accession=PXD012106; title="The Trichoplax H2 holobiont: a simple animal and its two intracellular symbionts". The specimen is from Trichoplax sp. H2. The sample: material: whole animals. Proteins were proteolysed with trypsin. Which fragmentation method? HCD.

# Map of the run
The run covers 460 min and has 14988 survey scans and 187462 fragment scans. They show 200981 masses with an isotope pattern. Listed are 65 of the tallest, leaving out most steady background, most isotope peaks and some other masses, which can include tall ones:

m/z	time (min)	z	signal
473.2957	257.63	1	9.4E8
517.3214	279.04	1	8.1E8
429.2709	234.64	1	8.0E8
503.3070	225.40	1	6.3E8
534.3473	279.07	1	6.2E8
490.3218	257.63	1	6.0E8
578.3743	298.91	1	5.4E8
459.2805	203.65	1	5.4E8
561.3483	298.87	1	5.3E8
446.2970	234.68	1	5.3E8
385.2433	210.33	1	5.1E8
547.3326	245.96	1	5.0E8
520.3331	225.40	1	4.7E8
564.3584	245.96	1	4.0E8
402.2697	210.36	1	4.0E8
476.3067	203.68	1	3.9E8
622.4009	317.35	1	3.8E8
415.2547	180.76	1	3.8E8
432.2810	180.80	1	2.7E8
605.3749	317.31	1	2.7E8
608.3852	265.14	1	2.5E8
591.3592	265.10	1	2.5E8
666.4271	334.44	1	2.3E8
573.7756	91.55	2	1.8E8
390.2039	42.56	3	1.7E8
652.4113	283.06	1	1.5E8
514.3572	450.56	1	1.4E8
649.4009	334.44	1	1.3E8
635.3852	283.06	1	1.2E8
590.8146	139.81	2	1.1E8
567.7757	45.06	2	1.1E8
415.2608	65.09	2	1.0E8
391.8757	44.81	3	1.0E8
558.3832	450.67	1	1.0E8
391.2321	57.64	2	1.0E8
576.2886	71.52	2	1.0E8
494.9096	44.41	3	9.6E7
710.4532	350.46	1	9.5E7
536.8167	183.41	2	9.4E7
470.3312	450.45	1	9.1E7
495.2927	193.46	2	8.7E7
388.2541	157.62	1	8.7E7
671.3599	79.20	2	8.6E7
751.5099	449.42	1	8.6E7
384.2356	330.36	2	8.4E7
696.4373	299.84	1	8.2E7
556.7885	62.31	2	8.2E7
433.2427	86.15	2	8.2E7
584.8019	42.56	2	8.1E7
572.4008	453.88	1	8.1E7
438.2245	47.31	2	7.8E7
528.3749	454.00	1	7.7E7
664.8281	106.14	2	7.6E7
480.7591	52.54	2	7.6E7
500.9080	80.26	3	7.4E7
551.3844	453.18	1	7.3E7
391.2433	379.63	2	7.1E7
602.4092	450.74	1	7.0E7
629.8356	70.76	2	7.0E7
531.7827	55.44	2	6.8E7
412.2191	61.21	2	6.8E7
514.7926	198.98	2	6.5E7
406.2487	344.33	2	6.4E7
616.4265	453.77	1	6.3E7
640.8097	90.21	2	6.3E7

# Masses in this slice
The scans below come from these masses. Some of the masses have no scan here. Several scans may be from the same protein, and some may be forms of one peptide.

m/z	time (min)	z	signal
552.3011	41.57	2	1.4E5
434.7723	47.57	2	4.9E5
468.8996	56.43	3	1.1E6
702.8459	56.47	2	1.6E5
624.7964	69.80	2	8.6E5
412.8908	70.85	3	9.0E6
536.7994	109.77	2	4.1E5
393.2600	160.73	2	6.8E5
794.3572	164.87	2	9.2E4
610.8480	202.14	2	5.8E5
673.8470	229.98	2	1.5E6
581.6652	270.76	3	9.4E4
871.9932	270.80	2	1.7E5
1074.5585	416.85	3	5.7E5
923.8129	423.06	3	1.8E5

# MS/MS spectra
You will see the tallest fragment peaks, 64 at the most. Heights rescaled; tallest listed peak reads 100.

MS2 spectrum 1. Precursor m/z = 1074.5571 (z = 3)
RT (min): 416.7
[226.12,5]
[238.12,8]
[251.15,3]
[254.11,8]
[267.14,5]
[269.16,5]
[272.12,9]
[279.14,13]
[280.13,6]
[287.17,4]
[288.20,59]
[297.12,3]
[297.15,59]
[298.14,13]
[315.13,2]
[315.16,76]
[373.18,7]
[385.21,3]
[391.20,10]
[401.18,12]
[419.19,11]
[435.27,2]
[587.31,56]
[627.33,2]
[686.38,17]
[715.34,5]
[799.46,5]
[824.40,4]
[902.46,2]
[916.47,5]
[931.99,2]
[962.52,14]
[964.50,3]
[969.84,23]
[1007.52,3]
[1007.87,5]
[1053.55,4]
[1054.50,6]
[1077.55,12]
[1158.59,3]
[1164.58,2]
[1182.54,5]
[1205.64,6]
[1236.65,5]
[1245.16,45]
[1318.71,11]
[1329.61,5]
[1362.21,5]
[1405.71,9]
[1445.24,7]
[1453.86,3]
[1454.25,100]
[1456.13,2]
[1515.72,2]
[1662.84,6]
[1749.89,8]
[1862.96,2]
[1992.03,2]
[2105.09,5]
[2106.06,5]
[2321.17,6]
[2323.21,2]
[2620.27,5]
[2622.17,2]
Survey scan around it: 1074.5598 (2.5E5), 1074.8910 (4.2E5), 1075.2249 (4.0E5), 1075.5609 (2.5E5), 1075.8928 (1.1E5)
Rank 1: NSIPSSFPTSVLELSSQELKDYIVPSDLR (99%)
From: EF-hand domain-containing protein 1 (TRIADDRAFT_38534, B3SDH5, Trichoplax adhaerens)
Fragment ions: 254.11 internal PSS-H2O | 272.12 internal PSS | 287.17 a3 | 288.20 y2 | 297.15 b3-H2O | 298.14 b3-NH3 | 315.16 b3 | 385.21 internal SIPS | 419.19 internal PSSF | 587.31 y5 | 627.33 internal PTSVLE | 686.38 y6 | 715.34 b7-H2O | 799.46 y7 | 931.99 y16++ | 962.52 y8 | 969.84 y26+++ | 1077.55 y9 | 1205.64 y10 | 1236.65 y22-NH3++ | 1245.16 y22++ | 1318.71 y23++ | 1362.21 y24++ | 1405.71 y25++ | 1445.24 y26-H2O++ | 1454.25 y26++ | 1662.84 y14 | 1749.89 y15 | 1862.96 y16 | 1992.03 y17 | 2105.09 y18

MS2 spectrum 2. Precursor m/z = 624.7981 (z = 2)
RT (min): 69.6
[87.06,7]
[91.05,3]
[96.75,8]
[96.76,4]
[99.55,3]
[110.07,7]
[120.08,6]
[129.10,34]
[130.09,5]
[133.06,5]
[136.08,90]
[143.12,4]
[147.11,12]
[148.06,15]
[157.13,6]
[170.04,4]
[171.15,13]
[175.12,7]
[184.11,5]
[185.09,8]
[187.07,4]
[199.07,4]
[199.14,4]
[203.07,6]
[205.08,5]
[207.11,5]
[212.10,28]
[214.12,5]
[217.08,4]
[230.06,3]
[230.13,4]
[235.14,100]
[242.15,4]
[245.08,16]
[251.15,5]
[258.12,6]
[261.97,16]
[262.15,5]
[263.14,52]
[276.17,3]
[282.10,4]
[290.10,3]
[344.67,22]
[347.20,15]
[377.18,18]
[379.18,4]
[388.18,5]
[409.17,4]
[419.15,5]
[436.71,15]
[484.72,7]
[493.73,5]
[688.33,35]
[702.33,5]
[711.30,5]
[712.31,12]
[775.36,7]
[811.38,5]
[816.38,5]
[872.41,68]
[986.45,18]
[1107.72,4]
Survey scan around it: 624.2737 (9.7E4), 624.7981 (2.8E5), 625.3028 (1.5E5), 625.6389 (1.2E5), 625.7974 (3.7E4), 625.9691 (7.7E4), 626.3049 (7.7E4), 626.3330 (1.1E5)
Rank 1: YVNPSPEDATR (99%)
From: EF-hand domain-containing protein 1 (TRIADDRAFT_38534, B3SDH5, Trichoplax adhaerens)
Fragment ions: 87.06 Imm-N | 136.08 Imm-Y | 175.12 y1 | 184.11 internal NP-CO | 185.09 internal PS | 187.07 internal DA | 212.10 internal NP | 214.12 internal VN | 217.08 internal ED-CO | 235.14 a2 | 245.08 internal ED | 263.14 b2 | 276.17 y2 | 344.67 y6++ | 347.20 y3 | 377.18 b3 | 379.18 y7-H2O++ | 388.18 y7++ | 436.71 y8++ | 484.72 y9-H2O++ | 493.73 y9++ | 688.33 y6 | 775.36 y7 | 872.41 y8 | 986.45 y9

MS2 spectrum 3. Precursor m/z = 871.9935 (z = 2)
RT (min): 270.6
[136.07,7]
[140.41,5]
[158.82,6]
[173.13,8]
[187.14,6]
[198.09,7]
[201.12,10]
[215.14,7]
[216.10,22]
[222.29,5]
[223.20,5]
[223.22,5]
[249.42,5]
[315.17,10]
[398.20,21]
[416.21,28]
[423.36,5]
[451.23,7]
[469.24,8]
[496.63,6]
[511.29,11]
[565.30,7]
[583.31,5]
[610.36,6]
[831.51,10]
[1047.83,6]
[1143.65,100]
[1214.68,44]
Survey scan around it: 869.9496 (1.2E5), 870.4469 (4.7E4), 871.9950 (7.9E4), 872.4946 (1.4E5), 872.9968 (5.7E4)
Rank 1: SINTLAPTNPIYLGIR (90%)
From: Cytochrome P450 (TRIADDRAFT_56208, B3RXH2, Trichoplax adhaerens)
Fragment ions: 136.07 Imm-Y | 173.13 a2 | 187.14 internal TL-CO | 198.09 internal NT-H2O | 201.12 b2 | 215.14 internal TL | 216.10 internal NT | 315.17 b3 | 398.20 b4-H2O | 416.21 b4 | 511.29 b5-H2O | 583.31 b6-NH3 | 831.51 y7 | 1143.65 y10 | 1214.68 y11

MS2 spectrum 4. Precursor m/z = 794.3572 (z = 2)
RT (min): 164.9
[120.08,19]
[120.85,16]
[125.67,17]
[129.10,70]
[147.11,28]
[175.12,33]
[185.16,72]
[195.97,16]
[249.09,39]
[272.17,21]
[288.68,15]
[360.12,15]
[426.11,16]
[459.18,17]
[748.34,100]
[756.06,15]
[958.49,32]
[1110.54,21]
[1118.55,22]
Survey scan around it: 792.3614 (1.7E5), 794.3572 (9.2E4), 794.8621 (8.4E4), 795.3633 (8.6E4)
Rank 1: no confident match

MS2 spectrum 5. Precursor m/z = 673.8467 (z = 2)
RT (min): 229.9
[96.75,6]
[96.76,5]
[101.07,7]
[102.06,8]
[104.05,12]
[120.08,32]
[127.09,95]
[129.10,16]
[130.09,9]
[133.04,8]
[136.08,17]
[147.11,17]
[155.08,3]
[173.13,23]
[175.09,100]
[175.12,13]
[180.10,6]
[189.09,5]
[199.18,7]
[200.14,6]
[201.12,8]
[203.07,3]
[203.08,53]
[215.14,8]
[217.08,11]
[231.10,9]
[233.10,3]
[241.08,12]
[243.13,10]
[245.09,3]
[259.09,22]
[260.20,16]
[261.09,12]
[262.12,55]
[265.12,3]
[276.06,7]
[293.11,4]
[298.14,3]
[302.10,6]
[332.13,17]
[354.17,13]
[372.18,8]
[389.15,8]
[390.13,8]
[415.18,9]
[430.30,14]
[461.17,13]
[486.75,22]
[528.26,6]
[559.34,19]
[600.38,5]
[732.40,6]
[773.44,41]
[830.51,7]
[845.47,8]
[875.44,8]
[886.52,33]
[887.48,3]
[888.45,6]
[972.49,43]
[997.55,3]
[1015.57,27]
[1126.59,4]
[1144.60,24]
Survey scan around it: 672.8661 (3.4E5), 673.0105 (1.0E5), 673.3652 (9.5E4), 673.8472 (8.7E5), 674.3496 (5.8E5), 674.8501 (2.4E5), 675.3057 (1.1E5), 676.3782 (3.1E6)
Rank 1: FNLPC[Carbamidomethyl]DAQLLR (99%)
From: EF-hand domain-containing protein 1 (TRIADDRAFT_38534, B3SDH5, Trichoplax adhaerens)
Fragment ions: 101.07 Imm-Q | 120.08 Imm-F | 133.04 Imm-C(cam) | 175.12 y1 | 245.09 b2-NH3 | 262.12 b2 | 486.75 y8++ | 600.38 y5 | 875.44 y7 | 972.49 y8

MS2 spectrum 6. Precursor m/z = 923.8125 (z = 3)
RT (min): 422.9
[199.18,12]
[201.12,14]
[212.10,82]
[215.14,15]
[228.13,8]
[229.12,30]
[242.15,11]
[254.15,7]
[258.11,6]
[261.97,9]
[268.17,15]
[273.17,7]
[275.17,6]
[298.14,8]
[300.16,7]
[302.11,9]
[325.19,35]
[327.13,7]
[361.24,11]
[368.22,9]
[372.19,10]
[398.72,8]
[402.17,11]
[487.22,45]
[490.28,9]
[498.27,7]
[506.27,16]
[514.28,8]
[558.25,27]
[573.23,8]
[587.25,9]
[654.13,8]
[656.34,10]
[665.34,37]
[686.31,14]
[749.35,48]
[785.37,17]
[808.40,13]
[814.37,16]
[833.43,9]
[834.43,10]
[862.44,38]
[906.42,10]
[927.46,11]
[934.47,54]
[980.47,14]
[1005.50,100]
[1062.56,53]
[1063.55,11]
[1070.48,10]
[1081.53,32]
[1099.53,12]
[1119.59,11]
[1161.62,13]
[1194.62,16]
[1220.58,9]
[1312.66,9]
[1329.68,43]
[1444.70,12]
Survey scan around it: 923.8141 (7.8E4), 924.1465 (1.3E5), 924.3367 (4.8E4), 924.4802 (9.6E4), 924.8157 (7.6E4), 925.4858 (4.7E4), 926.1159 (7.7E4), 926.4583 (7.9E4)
Rank 1: IGDDWVQLATLLDPNIATDDIELTK (99%)
From: Death domain-containing protein (TRIADDRAFT_52784, B3RKB6, Trichoplax adhaerens)
Fragment ions: 325.19 internal PNI | 327.13 internal DPN | 361.24 y3 | 490.28 y4 | 587.25 b5 | 656.34 y12-H2O++ | 665.34 y12++ | 686.31 b6 | 814.37 b7 | 833.43 y7 | 927.46 b8 | 934.47 y8 | 980.47 b9-H2O | 1005.50 y9 | 1081.53 b10-H2O | 1099.53 b10 | 1194.62 b11-H2O | 1312.66 y12-NH3 | 1329.68 y12 | 1444.70 y13

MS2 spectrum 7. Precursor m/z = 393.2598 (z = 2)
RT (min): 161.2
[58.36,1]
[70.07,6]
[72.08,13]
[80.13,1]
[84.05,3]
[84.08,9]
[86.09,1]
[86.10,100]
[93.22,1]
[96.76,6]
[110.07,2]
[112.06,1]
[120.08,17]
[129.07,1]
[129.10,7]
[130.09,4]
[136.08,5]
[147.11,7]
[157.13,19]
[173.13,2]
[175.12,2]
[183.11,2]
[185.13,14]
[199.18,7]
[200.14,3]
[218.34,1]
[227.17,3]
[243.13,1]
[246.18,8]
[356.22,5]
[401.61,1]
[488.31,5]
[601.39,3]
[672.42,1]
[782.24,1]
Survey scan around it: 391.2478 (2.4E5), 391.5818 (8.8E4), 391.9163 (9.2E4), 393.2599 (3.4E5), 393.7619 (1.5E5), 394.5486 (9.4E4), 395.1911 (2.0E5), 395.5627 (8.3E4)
Rank 1: LALLEVK (80%) or LALIEVK (5%) or something unlisted (15%)
From: Cytochrome P450 (TRIADDRAFT_56208, B3RXH2, Trichoplax adhaerens)
Fragment ions for the leading candidate: 72.08 Imm-V | 84.05 Imm-E-H2O | 84.08 Imm-K-NH3 | 86.10 Imm-L/I | 129.10 y1-H2O | 130.09 y1-NH3 | 147.11 y1 | 157.13 a2 | 185.13 b2 | 199.18 internal LL-CO | 227.17 internal LL | 243.13 internal LE | 246.18 y2 | 356.22 internal LLE | 488.31 y4 | 601.39 y5 | 672.42 y6

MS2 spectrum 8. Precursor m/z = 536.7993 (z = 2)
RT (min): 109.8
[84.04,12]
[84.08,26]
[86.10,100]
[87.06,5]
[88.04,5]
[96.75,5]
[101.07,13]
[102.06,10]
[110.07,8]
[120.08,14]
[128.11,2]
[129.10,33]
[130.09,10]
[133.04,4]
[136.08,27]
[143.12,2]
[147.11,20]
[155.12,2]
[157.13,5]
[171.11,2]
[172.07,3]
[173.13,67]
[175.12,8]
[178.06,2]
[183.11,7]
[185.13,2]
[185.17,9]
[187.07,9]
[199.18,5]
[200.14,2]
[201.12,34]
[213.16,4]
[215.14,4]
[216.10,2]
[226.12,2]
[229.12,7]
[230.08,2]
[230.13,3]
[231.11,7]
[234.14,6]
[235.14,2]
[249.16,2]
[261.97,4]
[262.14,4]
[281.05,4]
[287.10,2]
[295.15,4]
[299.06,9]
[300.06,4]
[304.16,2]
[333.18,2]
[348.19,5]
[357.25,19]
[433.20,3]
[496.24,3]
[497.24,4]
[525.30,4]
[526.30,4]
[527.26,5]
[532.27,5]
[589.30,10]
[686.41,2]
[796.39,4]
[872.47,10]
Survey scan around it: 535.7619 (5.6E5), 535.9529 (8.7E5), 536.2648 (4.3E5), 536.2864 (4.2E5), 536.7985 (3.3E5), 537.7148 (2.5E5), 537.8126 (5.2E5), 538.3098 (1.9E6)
Rank 1: TVADTEVPLK (90%)
From: a variant or close relative of Cytochrome P450 (TRIADDRAFT_56208, B3RXH2, Trichoplax adhaerens)
Fragment ions: 84.04 Imm-E-H2O | 84.08 Imm-K-NH3 | 86.10 Imm-L/I | 88.04 Imm-D | 102.06 Imm-E | 129.10 y1-H2O | 130.09 y1-NH3 | 143.12 internal VA-CO | 147.11 y1 | 171.11 internal VA | 173.13 a2 | 183.11 b2-H2O | 187.07 internal AD | 201.12 b2 | 229.12 internal EV | 357.25 y3 | 686.41 y6 | 872.47 y8

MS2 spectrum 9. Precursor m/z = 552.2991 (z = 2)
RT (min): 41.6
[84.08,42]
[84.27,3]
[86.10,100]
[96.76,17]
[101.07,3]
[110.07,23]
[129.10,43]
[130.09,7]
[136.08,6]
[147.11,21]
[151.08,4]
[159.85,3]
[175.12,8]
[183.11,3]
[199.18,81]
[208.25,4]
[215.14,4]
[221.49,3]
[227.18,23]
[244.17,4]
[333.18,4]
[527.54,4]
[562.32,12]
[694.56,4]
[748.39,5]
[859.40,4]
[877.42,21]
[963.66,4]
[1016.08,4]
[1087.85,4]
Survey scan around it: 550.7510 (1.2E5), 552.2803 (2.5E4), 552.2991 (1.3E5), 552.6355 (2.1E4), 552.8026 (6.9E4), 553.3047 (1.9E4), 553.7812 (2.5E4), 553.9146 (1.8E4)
Rank 1: LIEADTKGEK (85%) or something unlisted (15%)
From: Cytochrome P450 (TRIADDRAFT_56208, B3RXH2, Trichoplax adhaerens)
Fragment ions: 84.08 Imm-K-NH3 | 86.10 Imm-L/I | 129.10 y1-H2O | 130.09 y1-NH3 | 147.11 y1 | 199.18 a2 | 227.18 b2 | 333.18 y3 | 562.32 y5 | 748.39 y7 | 859.40 y8-H2O | 877.42 y8

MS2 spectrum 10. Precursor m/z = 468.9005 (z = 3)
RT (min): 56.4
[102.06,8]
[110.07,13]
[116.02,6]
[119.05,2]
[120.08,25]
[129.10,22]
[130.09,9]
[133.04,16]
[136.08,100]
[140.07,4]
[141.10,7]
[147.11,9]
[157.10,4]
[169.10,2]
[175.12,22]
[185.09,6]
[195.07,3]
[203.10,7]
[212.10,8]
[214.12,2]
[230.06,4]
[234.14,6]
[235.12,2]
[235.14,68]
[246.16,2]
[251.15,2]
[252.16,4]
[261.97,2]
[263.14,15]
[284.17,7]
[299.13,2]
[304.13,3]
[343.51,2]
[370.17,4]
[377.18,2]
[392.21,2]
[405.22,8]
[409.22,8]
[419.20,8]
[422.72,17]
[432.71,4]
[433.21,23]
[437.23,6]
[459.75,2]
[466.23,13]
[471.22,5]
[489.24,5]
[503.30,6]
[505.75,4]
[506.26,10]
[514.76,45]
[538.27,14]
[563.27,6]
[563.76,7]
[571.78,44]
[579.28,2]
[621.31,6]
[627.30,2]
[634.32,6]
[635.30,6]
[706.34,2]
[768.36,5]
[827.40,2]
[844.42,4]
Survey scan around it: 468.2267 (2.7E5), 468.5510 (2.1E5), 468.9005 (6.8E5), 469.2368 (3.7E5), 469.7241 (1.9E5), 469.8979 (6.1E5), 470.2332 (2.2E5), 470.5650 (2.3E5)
Compared with scan 2, the neutral mass is about 156.10 Da heavier. The peaks in common include that scan's b2, b3 and y1. Moved by the same mass, divided by the ion's charge: that scan's y3 to 503.30 (y4 here), y6 to 844.42 (y7 here), y6++ to 422.72 (y7++ here), y7++ to 466.23 (y8++ here), y8++ to 514.76 (y9++ here).
Rank 1: YVNPSPEDATRR (99%)
From: EF-hand domain-containing protein 1 (TRIADDRAFT_38534, B3SDH5, Trichoplax adhaerens)
Fragment ions: 102.06 Imm-E | 136.08 Imm-Y | 157.10 internal PS-CO | 175.12 y1 | 185.09 internal PS | 212.10 internal NP | 214.12 internal VN | 235.14 a2 | 252.16 y4++ | 263.14 b2 | 299.13 internal NPS | 343.51 y9+++ | 377.18 b3 | 422.72 y7++ | 466.23 y8++ | 503.30 y4 | 505.75 y9-H2O++ | 514.76 y9++ | 563.27 y10-NH3++ | 563.76 y10-NH3++ 13C | 571.78 y10++ | 621.31 y11++ | 827.40 y7-NH3 | 844.42 y7
Probable second peptide in the scan: IHMGVC[Carbamidomethyl]AENSASK, 3+, precursor 468.55. Ions: 147.11 y1 | 234.14 y2 | 251.15 b2 | 392.21 y4 | 506.26 y5 | 635.30 y6 | 706.34 y7

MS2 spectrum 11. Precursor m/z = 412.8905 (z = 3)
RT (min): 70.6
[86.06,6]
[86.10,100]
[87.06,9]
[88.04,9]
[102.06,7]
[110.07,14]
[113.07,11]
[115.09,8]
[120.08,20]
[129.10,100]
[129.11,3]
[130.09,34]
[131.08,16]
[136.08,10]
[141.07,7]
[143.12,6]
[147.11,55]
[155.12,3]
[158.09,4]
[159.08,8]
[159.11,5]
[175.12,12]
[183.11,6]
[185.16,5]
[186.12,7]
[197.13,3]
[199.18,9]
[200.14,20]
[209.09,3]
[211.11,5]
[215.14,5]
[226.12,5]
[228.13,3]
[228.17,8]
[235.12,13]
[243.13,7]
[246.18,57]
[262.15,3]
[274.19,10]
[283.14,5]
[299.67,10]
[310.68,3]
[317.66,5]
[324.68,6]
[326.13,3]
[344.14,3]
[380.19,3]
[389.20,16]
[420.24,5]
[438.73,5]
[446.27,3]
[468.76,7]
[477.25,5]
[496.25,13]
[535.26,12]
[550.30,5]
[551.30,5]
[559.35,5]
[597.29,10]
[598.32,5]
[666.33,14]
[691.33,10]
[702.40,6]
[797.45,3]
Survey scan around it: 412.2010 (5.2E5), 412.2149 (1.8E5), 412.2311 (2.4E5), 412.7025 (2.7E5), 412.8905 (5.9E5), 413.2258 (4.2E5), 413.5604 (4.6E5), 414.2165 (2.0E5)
Rank 1: unassigned

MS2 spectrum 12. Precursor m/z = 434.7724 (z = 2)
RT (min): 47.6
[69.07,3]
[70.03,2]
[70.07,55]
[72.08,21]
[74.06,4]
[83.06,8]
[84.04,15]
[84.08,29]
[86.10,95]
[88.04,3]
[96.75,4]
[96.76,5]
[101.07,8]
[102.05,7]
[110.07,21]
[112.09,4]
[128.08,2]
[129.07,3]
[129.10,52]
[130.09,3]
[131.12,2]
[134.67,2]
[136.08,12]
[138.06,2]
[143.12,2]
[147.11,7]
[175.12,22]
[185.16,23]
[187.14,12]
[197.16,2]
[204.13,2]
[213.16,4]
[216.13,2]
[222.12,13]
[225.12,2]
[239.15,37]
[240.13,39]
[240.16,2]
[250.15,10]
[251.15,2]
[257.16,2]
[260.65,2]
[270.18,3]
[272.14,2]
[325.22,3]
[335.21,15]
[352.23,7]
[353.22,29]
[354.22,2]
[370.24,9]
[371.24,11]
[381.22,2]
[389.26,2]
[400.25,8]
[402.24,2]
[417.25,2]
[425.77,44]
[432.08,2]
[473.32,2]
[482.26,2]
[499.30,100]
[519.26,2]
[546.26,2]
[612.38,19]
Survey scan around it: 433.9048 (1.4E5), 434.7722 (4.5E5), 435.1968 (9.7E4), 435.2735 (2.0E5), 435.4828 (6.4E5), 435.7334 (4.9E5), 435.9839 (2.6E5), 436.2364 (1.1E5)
Rank 1: QKIPLNR (98%)
From: EF-hand domain-containing protein 1 (TRIADDRAFT_38534, B3SDH5, Trichoplax adhaerens)
Fragment ions: 70.07 Imm-P | 84.04 Imm-Q-NH3 | 84.08 Imm-K-NH3 | 86.10 Imm-L/I | 101.07 a1 | 112.09 Imm-R-NH3 | 175.12 y1 | 239.15 b2-H2O | 240.13 b2-NH3 | 250.15 y4++ | 257.16 b2 | 272.14 y2-NH3 | 352.23 b3-H2O | 353.22 b3-NH3 | 370.24 b3 | 402.24 y3 | 425.77 parent-H2O++ | 499.30 y4 | 612.38 y5

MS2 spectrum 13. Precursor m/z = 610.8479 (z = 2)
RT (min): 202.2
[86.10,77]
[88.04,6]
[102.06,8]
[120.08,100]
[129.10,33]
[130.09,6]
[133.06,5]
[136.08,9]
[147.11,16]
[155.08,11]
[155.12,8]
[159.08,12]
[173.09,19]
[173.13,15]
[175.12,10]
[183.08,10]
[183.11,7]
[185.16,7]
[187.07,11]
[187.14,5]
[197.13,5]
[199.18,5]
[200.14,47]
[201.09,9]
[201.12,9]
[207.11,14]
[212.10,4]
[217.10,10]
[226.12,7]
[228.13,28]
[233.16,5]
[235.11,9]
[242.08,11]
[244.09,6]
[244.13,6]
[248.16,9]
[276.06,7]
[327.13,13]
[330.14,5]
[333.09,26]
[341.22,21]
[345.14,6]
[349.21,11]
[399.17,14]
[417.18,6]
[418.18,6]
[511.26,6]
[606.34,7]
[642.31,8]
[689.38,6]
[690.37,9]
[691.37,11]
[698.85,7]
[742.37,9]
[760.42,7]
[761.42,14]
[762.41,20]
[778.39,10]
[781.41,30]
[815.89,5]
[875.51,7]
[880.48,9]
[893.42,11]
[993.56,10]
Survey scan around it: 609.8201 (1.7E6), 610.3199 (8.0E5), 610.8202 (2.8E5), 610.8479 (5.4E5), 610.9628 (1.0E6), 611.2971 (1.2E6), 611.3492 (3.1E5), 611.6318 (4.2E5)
Rank 1: NILVPTFTTSK (90%)
From: Cytochrome P450 (TRIADDRAFT_56208, B3RXH2, Trichoplax adhaerens)
Fragment ions: 86.10 Imm-L/I | 120.08 Imm-F | 129.10 y1-H2O | 130.09 y1-NH3 | 147.11 y1 | 197.13 internal VP | 200.14 a2 | 228.13 b2 | 341.22 b3 | 781.41 y7 | 880.48 y8 | 993.56 y9
Probable second peptide in the scan: EAFSLFDKDGDGSITTK, 3+, precursor 610.96. Ions: 201.09 b2 | 248.16 y2 | 349.21 y3 | 606.34 y6 | 778.39 y8 | 893.42 y9

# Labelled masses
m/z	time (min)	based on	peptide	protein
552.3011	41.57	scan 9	LIEADTKGEK	Cytochrome P450 (B3RXH2)
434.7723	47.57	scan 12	QKIPLNR	EF-hand domain-containing protein 1 (B3SDH5)
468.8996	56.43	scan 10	YVNPSPEDATRR	EF-hand domain-containing protein 1 (B3SDH5)
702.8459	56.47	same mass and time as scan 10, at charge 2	YVNPSPEDATRR	EF-hand domain-containing protein 1 (B3SDH5)
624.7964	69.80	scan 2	YVNPSPEDATR	EF-hand domain-containing protein 1 (B3SDH5)
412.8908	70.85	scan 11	not assigned	-
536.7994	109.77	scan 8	TVADTEVPLK	a variant or close relative of Cytochrome P450 (B3RXH2)
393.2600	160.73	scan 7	LALLEVK (I or L uncertain)	Cytochrome P450 (B3RXH2)
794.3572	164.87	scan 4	not assigned	-
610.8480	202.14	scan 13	NILVPTFTTSK	Cytochrome P450 (B3RXH2)
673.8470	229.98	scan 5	FNLPC[Carbamidomethyl]DAQLLR	EF-hand domain-containing protein 1 (B3SDH5)
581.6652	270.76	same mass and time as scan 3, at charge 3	SINTLAPTNPIYLGIR	Cytochrome P450 (B3RXH2)
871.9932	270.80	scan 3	SINTLAPTNPIYLGIR	Cytochrome P450 (B3RXH2)
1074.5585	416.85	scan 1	NSIPSSFPTSVLELSSQELKDYIVPSDLR	EF-hand domain-containing protein 1 (B3SDH5)
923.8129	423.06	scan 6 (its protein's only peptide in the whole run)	IGDDWVQLATLLDPNIATDDIELTK	Death domain-containing protein (B3RKB6) (rests on one peptide)

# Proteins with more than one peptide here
- Scans 1, 2, 5, 10 and 12: 5 peptides of EF-hand domain-containing protein 1 (TRIADDRAFT_38534, B3SDH5, Trichoplax adhaerens). These scans cover residues 291-326, 422-433 and 611-621 of its 647 residues.
- Scans 3, 7, 8, 9 and 13: 5 peptides of Cytochrome P450 (TRIADDRAFT_56208, B3RXH2, Trichoplax adhaerens) or of its close relatives.